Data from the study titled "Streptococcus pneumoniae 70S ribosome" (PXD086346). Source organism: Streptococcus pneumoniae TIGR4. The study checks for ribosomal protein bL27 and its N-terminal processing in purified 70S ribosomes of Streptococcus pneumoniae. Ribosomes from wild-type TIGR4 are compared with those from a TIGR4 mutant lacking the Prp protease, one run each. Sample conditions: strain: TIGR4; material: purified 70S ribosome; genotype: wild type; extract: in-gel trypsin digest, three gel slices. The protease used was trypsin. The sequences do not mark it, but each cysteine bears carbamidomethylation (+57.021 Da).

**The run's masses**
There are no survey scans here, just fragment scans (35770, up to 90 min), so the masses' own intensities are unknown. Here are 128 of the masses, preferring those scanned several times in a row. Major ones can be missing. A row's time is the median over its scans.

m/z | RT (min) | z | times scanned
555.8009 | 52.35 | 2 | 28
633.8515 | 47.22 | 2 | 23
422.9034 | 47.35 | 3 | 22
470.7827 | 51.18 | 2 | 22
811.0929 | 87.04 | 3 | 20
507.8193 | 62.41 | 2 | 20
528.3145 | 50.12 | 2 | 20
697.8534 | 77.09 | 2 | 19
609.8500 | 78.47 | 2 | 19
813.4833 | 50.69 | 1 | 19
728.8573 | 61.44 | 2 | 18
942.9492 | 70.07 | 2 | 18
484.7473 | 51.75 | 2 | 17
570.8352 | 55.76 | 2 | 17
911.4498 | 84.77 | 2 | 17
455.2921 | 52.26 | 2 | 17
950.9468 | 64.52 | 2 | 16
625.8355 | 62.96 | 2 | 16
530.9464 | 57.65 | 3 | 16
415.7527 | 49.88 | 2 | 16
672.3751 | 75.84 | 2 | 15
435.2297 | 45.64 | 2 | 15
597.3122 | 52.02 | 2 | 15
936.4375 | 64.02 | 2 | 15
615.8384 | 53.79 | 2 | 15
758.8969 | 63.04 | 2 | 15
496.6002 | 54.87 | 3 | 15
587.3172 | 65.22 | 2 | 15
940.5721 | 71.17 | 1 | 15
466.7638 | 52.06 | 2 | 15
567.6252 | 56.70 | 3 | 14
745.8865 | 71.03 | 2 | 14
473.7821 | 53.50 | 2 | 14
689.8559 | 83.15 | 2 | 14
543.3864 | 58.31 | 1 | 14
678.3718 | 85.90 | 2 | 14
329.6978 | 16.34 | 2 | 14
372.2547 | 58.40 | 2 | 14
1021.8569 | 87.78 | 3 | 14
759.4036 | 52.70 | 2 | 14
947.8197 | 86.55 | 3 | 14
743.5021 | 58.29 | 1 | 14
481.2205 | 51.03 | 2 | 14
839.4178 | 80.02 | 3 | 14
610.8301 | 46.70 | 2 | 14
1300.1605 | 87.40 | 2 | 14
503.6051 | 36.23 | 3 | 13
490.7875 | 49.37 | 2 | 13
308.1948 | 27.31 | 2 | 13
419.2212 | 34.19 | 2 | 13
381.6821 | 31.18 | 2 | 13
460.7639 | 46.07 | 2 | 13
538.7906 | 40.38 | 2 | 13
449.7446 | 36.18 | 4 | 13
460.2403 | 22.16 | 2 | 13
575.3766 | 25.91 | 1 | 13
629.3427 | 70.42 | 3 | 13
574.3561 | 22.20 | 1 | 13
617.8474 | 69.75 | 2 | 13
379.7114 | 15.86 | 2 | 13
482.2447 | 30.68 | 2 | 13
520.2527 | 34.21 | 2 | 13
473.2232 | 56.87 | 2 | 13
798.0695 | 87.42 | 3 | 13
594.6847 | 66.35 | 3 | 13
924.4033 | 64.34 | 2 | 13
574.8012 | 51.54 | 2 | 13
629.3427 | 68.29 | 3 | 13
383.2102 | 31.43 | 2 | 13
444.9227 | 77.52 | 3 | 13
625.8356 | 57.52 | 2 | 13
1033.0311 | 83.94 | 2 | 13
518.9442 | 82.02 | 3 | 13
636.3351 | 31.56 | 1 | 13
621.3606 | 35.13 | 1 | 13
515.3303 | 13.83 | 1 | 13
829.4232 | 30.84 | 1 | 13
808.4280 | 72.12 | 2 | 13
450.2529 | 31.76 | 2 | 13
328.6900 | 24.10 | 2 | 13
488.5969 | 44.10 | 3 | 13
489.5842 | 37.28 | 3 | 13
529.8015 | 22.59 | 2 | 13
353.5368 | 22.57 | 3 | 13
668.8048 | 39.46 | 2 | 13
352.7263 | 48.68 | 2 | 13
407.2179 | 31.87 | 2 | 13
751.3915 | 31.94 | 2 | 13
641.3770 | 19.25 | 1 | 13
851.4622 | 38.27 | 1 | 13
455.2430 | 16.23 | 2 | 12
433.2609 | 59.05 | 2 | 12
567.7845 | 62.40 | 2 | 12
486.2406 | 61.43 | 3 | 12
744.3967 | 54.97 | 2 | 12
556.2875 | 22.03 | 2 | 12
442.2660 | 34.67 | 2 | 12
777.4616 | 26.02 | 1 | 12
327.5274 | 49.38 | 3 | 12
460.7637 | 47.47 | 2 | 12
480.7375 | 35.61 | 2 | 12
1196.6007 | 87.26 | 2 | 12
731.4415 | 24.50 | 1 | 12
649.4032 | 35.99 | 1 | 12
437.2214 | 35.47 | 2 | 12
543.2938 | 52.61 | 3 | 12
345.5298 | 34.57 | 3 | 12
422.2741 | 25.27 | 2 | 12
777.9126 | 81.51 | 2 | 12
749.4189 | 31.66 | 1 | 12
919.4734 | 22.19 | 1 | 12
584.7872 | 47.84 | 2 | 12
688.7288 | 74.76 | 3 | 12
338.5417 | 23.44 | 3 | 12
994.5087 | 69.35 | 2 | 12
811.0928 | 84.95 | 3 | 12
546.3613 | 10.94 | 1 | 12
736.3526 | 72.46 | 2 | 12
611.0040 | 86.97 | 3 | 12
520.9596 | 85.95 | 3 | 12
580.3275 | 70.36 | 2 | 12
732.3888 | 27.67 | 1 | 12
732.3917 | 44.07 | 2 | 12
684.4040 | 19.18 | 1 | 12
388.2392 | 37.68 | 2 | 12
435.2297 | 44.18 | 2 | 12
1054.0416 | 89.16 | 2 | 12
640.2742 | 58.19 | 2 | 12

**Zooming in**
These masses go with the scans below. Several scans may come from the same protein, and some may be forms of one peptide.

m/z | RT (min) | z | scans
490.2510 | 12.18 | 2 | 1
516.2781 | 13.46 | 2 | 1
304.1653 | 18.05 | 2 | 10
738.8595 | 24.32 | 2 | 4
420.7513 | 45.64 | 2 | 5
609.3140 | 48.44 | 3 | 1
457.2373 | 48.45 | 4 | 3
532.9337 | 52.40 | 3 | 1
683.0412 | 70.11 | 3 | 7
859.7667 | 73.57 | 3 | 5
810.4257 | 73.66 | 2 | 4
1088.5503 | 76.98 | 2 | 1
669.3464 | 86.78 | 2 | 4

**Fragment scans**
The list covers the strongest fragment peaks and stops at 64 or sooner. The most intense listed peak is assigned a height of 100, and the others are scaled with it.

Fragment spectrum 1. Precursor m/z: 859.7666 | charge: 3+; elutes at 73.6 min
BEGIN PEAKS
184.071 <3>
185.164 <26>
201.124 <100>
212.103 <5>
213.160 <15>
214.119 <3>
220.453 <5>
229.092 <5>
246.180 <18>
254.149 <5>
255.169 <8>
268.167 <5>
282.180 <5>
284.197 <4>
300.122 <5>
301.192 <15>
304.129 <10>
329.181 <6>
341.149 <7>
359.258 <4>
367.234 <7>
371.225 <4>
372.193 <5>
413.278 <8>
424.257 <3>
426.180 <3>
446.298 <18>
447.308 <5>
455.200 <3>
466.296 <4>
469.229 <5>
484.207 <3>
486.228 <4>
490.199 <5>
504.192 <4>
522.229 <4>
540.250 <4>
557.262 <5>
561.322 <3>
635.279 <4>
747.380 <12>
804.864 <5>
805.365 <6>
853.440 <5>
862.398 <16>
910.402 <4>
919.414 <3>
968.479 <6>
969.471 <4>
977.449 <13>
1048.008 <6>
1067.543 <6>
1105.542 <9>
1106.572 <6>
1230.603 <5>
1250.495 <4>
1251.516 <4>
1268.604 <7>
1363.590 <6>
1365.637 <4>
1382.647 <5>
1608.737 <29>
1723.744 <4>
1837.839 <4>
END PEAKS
Identified fragments: 246.180 = y(2) +VK; 359.258 = y(3) +I; 446.298 = y(4) +S; 561.322 = y(5) +D; 977.449 = y(8) +DDW; 1105.542 = y(9) +K; 1268.604 = y(10) +Y; 1382.647 = y(11) +N; 1608.737 = y(13) +PE; 804.864 = y(13)++; 201.124 = b(2) +TV; 413.278 = b(4) +VI; 1365.637 = y(11)-NH3; 910.402 = y(15)-NH3++; 282.180 = b(3)-H2O; 466.296 = b(5)-H2O; 185.164 = int(VI-CO); 212.103 = int(NP); 213.160 = int(VI); 214.119 = int(VN); 229.092 = int(NN); 284.197 = int(VIA); 329.181 = int(ATGV); 805.365 = y(13)++ isotope
Proposed peptide: TVVIATGVNNPENYKDDWDSIVK
Assignment confidence: 0.90
Protein: Acyltransferase 3 domain-containing protein (SP_2057, A0A0H2URY7)

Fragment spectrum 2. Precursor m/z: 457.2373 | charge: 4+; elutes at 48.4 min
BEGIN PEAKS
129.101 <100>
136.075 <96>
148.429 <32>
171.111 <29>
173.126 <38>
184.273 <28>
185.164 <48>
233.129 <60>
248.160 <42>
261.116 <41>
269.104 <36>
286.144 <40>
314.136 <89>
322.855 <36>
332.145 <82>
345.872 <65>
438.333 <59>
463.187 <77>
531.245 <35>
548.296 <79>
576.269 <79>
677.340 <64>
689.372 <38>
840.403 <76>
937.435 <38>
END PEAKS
Identified fragments: 248.160 = y(2) +TK; 548.296 = y(5) +GDK; 677.340 = y(6) +E; 840.403 = y(7) +Y; 332.145 = b(3) +GHH; 463.187 = b(4) +M; 576.269 = b(5) +I; 129.101 = y(1)-H2O; 314.136 = b(3)-H2O; 269.104 = int(HM); 136.075 = imm Y
Proposed peptide: GHHMILVTPYEGDKTK
Assignment confidence: 0.90
Protein: Acyltransferase 3 domain-containing protein (SP_2057, A0A0H2URY7)

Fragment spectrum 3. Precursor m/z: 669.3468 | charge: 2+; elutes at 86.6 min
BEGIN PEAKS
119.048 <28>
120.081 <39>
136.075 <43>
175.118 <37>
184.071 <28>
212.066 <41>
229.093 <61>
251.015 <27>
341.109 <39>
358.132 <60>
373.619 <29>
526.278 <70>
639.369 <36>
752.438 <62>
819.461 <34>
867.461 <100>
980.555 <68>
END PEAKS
Identified fragments: 175.118 = y(1) +R; 526.278 = y(4) +GFF; 639.369 = y(5) +I; 752.438 = y(6) +L; 867.461 = y(7) +D; 980.555 = y(8) +I; 229.093 = b(2) +NN; 358.132 = b(3) +E; 212.066 = b(2)-NH3; 341.109 = b(3)-NH3; 120.081 = imm F
Proposed peptide: NNEIDLIGFFR
Assignment confidence: 0.99
Protein: Acyltransferase 3 domain-containing protein (SP_2057, A0A0H2URY7)

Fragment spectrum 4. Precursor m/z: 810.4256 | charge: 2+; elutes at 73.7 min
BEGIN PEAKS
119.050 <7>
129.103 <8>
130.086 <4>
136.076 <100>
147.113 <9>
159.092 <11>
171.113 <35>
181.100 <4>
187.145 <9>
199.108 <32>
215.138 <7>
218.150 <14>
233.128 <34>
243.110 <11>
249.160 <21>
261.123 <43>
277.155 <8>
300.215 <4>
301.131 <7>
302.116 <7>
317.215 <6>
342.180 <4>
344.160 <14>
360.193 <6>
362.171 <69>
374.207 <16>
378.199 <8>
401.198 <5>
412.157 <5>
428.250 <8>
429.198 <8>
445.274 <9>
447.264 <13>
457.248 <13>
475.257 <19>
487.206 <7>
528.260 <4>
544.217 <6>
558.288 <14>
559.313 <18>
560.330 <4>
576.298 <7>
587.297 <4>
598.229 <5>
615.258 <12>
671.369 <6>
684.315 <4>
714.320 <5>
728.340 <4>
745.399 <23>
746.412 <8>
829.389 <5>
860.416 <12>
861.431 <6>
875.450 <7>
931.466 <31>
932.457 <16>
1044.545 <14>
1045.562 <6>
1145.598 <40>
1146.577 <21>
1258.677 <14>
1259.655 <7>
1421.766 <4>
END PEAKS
Identified fragments: 147.113 = y(1) +K; 218.150 = y(2) +A; 317.215 = y(3) +V; 445.274 = y(4) +Q; 559.313 = y(5) +N; 745.399 = y(6) +W; 860.416 = y(7) +D; 931.466 = y(8) +A; 1044.545 = y(9) +I; 1145.598 = y(10) +T; 1258.677 = y(11) +I; 1421.766 = y(12) +Y; 199.108 = b(2) +TP; 362.171 = b(3) +Y; 475.257 = b(4) +I; 576.298 = b(5) +T; 875.450 = b(8) +IAD; 129.103 = y(1)-H2O; 130.086 = y(1)-NH3; 428.250 = y(4)-NH3; 181.100 = b(2)-H2O; 344.160 = b(3)-H2O; 457.248 = b(4)-H2O; 558.288 = b(5)-H2O; 671.369 = b(6)-H2O; 171.113 = a(2); 187.145 = int(IT-CO); 215.138 = int(IT); 233.128 = int(PY-CO); 243.110 = int(NQ); 249.160 = int(YI-CO); 261.123 = int(PY); 277.155 = int(YI); 301.131 = int(WN); 302.116 = int(DW); 360.193 = int(YIT-H2O); 374.207 = int(PYI); 378.199 = int(YIT); 528.260 = int(WNQV); 544.217 = int(DWNQ); 136.076 = imm Y; 159.092 = imm W
Proposed peptide: TPYITIADWNQVAK
Assignment confidence: 0.99
Protein: Acyltransferase 3 domain-containing protein (SP_2057, A0A0H2URY7)

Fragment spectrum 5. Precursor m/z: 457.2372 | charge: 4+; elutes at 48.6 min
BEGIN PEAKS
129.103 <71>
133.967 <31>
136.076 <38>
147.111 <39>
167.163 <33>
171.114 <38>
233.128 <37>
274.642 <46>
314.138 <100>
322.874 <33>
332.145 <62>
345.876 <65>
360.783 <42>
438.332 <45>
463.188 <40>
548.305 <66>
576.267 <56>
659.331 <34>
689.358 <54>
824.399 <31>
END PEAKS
The same precursor as scan 2 and at about the same time. Recurring here: that scan's b(3), b(4), b(5) and y(5).
Identified fragments: 147.111 = y(1) +K; 548.305 = y(5); 332.145 = b(3) +GHH; 463.188 = b(4) +M; 576.267 = b(5) +I; 689.358 = b(6) +L; 129.103 = y(1)-H2O; 659.331 = y(6)-H2O; 314.138 = b(3)-H2O; 136.076 = imm Y
Proposed peptide: GHHMILVTPYEGDKTK
Assignment confidence: 0.90
Protein: Acyltransferase 3 domain-containing protein (SP_2057, A0A0H2URY7)

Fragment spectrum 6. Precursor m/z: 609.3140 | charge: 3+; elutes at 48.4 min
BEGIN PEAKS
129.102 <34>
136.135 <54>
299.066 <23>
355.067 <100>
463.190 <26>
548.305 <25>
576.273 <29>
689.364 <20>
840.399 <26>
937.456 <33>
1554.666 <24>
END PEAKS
The same neutral mass as scan 2, at another charge and at about the same time. Recurring here: scan 2's b(4), b(5), y(5) and y(7).
Identified fragments: 548.305 = y(5); 840.399 = y(7) +YE; 937.456 = y(8) +P; 463.190 = b(4); 576.273 = b(5) +I; 689.364 = b(6) +L; 129.102 = y(1)-H2O
Proposed peptide: GHHMILVTPYEGDKTK
Assignment confidence: 0.90
Protein: Acyltransferase 3 domain-containing protein (SP_2057, A0A0H2URY7)

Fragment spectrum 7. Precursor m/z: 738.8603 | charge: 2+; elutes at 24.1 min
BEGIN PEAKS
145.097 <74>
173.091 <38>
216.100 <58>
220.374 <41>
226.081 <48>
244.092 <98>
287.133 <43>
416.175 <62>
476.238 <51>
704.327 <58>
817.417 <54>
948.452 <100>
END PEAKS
Identified fragments: 476.238 = y(4); 704.327 = y(6) +NN; 817.417 = y(7) +L; 948.452 = y(8) +M; 173.091 = b(2) +TA; 287.133 = b(3) +N; 416.175 = b(4) +E; 145.097 = a(2); 226.081 = int(NE-H2O); 244.092 = int(NE)
Proposed peptide: TANEIMLNNSQNK
Assignment confidence: 0.99
Protein: Acyltransferase 3 domain-containing protein (SP_2057, A0A0H2URY7)

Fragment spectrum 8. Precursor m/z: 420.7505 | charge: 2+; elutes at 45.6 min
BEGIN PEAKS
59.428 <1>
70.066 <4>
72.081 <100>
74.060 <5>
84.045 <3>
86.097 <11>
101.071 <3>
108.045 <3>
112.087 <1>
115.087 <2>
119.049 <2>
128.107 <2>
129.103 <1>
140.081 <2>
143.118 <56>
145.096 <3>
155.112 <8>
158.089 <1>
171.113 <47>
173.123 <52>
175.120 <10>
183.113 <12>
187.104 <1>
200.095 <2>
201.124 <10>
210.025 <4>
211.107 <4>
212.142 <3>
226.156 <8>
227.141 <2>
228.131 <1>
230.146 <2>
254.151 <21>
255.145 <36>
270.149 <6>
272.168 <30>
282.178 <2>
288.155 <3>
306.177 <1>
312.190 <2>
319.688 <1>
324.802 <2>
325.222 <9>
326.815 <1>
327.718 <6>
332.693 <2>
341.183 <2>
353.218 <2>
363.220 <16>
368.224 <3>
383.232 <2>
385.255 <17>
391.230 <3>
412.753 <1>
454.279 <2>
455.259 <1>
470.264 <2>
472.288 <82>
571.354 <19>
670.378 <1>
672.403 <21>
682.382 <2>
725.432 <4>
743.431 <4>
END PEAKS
Identified fragments: 175.120 = y(1) +R; 385.255 = y(3) +PL; 228.131 = b(2) +NI; 158.089 = y(1)-NH3; 368.224 = y(3)-NH3; 211.107 = b(2)-NH3; 70.066 = imm P; 72.081 = imm V; 84.045 = imm E-H2O; 86.097 = imm L/I; 112.087 = imm R-NH3
Proposed peptide: NIVEPLR
Assignment confidence: 0.55
Next best: none of these, 0.45
Protein: Prophage LambdaSa2, site-specific recombinase phage integrase family protein (SAMEA2696415_01797, A0A4J1Y882), if the peptide is right

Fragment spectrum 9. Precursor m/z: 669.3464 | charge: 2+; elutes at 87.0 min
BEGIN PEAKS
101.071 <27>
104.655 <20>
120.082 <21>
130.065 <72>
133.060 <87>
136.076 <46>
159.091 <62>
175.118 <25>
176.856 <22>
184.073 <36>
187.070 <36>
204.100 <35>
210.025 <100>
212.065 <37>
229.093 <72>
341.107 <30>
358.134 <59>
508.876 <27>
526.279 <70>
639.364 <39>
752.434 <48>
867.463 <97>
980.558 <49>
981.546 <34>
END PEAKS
The same precursor as scan 3 and at about the same time. Shared peaks include scan 3's b(2), b(3), y(1), y(4), y(5), y(6), y(7) and y(8).
Identified fragments: 175.118 = y(1) +R; 526.279 = y(4) +GFF; 639.364 = y(5) +I; 752.434 = y(6) +L; 867.463 = y(7) +D; 980.558 = y(8) +I; 229.093 = b(2) +NN; 358.134 = b(3) +E; 212.065 = b(2)-NH3; 341.107 = b(3)-NH3; 120.082 = imm F
Proposed peptide: NNEIDLIGFFR
Assignment confidence: 0.99
Protein: Acyltransferase 3 domain-containing protein (SP_2057, A0A0H2URY7)

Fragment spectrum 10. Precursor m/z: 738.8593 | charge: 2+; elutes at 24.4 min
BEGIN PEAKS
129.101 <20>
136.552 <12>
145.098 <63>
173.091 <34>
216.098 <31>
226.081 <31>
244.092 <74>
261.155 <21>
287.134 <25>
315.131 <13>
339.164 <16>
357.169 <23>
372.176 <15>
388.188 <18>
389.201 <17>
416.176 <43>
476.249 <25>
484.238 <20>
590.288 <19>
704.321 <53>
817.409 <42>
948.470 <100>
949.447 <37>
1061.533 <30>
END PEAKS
Same precursor as scan 7 and at about the same time. Recurring here: scan 7's b(2), b(3), b(4), y(4), y(6), y(7) and y(8).
Identified fragments: 261.155 = y(2) +NK; 476.249 = y(4) +SQ; 590.288 = y(5) +N; 704.321 = y(6) +N; 817.409 = y(7) +L; 948.470 = y(8) +M; 1061.533 = y(9) +I; 173.091 = b(2) +TA; 287.134 = b(3) +N; 416.176 = b(4) +E; 129.101 = y(1)-H2O; 145.098 = a(2); 216.098 = int(SQ); 226.081 = int(NE-H2O); 244.092 = int(NE); 315.131 = int(ANE)
Proposed peptide: TANEIMLNNSQNK
Assignment confidence: 0.99
Protein: Acyltransferase 3 domain-containing protein (SP_2057, A0A0H2URY7)

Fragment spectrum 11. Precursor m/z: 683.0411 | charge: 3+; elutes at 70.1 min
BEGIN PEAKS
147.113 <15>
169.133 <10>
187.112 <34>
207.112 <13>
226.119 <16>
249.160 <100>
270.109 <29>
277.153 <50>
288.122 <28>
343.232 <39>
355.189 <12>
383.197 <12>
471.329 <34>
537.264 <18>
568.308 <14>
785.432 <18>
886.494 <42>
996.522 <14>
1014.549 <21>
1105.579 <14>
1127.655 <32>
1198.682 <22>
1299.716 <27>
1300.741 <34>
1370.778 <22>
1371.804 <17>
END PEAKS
Identified fragments: 147.113 = y(1) +K; 343.232 = y(3) +PV; 471.329 = y(4) +K; 886.494 = y(8); 1014.549 = y(9) +Q; 1127.655 = y(10) +L; 1198.682 = y(11) +A; 1299.716 = y(12) +T; 1370.778 = y(13) +A; 277.153 = b(2) +LY; 249.160 = a(2)
Proposed peptide: LYADTIATALQTAQDKPVK
Assignment confidence: 0.99
Protein: Acyltransferase 3 domain-containing protein (SP_2057, A0A0H2URY7)

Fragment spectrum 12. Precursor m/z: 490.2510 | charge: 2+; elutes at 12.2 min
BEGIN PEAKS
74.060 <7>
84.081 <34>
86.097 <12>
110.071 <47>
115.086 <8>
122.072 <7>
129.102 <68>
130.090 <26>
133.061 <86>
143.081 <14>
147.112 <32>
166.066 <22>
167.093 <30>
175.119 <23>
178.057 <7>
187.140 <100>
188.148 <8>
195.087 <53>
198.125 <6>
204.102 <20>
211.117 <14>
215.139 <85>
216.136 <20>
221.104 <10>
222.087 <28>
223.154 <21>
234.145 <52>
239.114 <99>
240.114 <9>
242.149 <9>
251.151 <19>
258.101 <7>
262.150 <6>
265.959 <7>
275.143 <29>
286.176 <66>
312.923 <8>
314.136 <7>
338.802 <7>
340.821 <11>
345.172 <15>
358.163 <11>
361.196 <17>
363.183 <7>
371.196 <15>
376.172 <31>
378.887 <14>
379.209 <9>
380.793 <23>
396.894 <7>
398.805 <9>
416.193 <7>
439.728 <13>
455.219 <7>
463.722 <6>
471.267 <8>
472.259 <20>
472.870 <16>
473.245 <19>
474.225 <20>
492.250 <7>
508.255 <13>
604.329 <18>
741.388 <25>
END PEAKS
Identified fragments: 147.112 = y(1) +K; 234.145 = y(2) +S; 363.183 = y(3) +E; 604.329 = y(5) +IQ; 741.388 = y(6) +H; 371.196 = y(6)++; 439.728 = y(7)++ +H; 239.114 = b(2) +TH; 376.172 = b(3) +H; 129.102 = y(1)-H2O; 216.136 = y(2)-H2O; 345.172 = y(3)-H2O; 474.225 = y(4)-NH3; 221.104 = b(2)-H2O; 358.163 = b(3)-H2O; 74.060 = a(1); 211.117 = a(2); 379.209 = int(HIQ); 508.255 = int(HIQE); 84.081 = imm K-NH3; 86.097 = imm L/I; 110.071 = imm H
Proposed peptide: THHIQESK
Assignment confidence: 0.99
Protein: Acyltransferase 3 domain-containing protein (SP_2057, A0A0H2URY7)

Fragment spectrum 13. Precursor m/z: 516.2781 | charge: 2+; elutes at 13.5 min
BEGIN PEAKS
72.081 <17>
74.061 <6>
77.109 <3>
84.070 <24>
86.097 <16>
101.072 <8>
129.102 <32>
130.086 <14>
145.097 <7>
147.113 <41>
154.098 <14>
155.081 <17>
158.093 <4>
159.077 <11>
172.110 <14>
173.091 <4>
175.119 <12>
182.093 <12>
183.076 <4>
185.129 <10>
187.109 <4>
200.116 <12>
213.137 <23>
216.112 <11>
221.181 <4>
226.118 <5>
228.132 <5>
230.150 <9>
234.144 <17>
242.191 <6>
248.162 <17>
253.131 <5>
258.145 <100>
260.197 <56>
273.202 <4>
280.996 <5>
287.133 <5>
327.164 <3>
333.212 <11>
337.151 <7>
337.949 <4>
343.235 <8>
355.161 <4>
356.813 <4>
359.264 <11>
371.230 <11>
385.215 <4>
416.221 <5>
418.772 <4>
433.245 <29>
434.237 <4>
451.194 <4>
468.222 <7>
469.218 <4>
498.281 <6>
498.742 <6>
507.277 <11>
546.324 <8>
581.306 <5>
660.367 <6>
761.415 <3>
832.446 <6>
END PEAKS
Identified fragments: 147.113 = y(1) +K; 248.162 = y(2) +T; 433.245 = y(4) +GQ; 546.324 = y(5) +I; 660.367 = y(6) +N; 761.415 = y(7) +T; 832.446 = y(8) +A; 129.102 = y(1)-H2O; 130.086 = y(1)-NH3; 230.150 = y(2)-H2O; 182.093 = b(2)-H2O; 183.076 = b(2)-NH3; 253.131 = b(3)-H2O; 355.161 = b(4)-NH3; 468.222 = b(5)-H2O; 581.306 = b(6)-H2O; 101.072 = a(1); 172.110 = a(2); 507.277 = parent-H2O++; 287.133 = int(ATN); 74.061 = imm T; 86.097 = imm L/I
Proposed peptide: QAATNIGQTK
Assignment confidence: 0.99
Protein: Acyltransferase 3 domain-containing protein (SP_2057, A0A0H2URY7)

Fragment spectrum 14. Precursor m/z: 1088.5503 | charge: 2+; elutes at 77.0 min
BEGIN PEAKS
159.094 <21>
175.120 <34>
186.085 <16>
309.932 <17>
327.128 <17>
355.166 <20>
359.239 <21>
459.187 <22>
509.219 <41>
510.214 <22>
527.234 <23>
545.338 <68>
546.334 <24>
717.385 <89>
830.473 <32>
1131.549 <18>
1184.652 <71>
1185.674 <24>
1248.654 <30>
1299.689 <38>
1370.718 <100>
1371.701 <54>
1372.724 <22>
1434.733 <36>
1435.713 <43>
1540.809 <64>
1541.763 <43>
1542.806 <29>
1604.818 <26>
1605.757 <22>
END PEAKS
Identified fragments: 175.120 = y(1) +R; 359.239 = y(3) +AL; 545.338 = y(5) +SV; 717.385 = y(7) +GD; 830.473 = y(8) +I; 1248.654 = y(12); 1434.733 = y(14) +AD; 1604.818 = y(16) +GI; 459.187 = b(5); 1299.689 = y(13)-CH4SO; 1370.718 = y(14)-CH4SO
Proposed peptide: ADANSLGIADGTM[Oxidation]LIGDSVALR
Assignment confidence: 0.90
Protein: Acyltransferase 3 domain-containing protein (SP_2057, A0A0H2URY7)

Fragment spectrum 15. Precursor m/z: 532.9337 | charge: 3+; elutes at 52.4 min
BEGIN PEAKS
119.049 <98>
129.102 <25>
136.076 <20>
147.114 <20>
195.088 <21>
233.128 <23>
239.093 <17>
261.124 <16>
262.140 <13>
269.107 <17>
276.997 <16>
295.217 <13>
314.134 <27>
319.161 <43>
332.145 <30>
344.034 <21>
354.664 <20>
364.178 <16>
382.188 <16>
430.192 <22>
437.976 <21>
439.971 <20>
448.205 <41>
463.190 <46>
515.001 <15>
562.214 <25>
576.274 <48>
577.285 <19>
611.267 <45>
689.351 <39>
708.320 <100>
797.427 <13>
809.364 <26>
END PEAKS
Against scan 5, this peptide measures about 229.14 Da lighter. Shared peaks include that scan's b(3), b(4), b(5), b(6) and y(1). Moved by the same mass: that scan's y(5) to 319.161 (y(3) here).
Identified fragments: 147.114 = y(1) +K; 262.140 = y(2) +D; 319.161 = y(3) +G; 448.205 = y(4) +E; 611.267 = y(5) +Y; 708.320 = y(6) +P; 354.664 = y(6)++; 809.364 = y(7) +T; 195.088 = b(2) +GH; 332.145 = b(3) +H; 463.190 = b(4) +M; 576.274 = b(5) +I; 689.351 = b(6) +L; 129.102 = y(1)-H2O; 430.192 = y(4)-H2O; 314.134 = b(3)-H2O; 233.128 = int(PY-CO); 261.124 = int(PY); 269.107 = int(HM); 382.188 = int(HMI); 562.214 = int(PYEGD); 136.076 = imm Y
Proposed peptide: GHHMILVTPYEGDK
Assignment confidence: 0.99
Protein: Acyltransferase 3 domain-containing protein (SP_2057, A0A0H2URY7)

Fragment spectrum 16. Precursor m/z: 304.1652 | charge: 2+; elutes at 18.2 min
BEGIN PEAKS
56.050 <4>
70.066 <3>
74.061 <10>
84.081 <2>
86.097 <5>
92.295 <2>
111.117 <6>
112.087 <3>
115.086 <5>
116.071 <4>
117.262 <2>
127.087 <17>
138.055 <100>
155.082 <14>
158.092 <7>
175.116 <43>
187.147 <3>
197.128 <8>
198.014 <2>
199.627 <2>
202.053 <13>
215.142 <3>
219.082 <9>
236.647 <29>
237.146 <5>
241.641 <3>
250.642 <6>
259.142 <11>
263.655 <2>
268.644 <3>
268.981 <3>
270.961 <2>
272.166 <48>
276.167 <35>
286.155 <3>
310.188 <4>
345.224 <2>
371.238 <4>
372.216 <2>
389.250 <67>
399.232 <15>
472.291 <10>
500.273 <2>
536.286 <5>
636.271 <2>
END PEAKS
Identified fragments: none made
Proposed peptide: unidentified

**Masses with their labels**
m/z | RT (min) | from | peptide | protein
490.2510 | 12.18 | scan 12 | THHIQESK | Acyltransferase 3 domain-containing protein (A0A0H2URY7)
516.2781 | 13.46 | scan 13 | QAATNIGQTK | Acyltransferase 3 domain-containing protein (A0A0H2URY7)
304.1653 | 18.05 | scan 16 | not assigned | -
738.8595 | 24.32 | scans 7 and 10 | TANEIMLNNSQNK | Acyltransferase 3 domain-containing protein (A0A0H2URY7)
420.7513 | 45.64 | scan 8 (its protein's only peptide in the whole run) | NIVEPLR (uncertain) | Prophage LambdaSa2, site-specific recombinase phage integrase family protein (A0A4J1Y882), if the peptide is right (rests on one peptide)
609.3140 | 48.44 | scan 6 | GHHMILVTPYEGDKTK | Acyltransferase 3 domain-containing protein (A0A0H2URY7)
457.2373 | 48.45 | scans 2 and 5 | GHHMILVTPYEGDKTK | Acyltransferase 3 domain-containing protein (A0A0H2URY7)
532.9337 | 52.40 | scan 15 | GHHMILVTPYEGDK | Acyltransferase 3 domain-containing protein (A0A0H2URY7)
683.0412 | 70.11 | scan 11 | LYADTIATALQTAQDKPVK | Acyltransferase 3 domain-containing protein (A0A0H2URY7)
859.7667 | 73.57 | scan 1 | TVVIATGVNNPENYKDDWDSIVK | Acyltransferase 3 domain-containing protein (A0A0H2URY7)
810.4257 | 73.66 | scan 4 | TPYITIADWNQVAK | Acyltransferase 3 domain-containing protein (A0A0H2URY7)
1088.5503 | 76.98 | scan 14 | ADANSLGIADGTM[Oxidation]LIGDSVALR | Acyltransferase 3 domain-containing protein (A0A0H2URY7)
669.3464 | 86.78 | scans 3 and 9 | NNEIDLIGFFR | Acyltransferase 3 domain-containing protein (A0A0H2URY7)

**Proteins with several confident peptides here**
- Scans 1, 2, 3, 4, 5, 6, 7, 9, 10, 11, 12, 13, 14 and 15: 10 peptides of Acyltransferase 3 domain-containing protein (SP_2057, A0A0H2URY7). These scans cover residues 56-66, 288-295, 406-415, 421-442, 466-478, 483-505, 510-525, 545-558 and 585-603 of its 605 residues.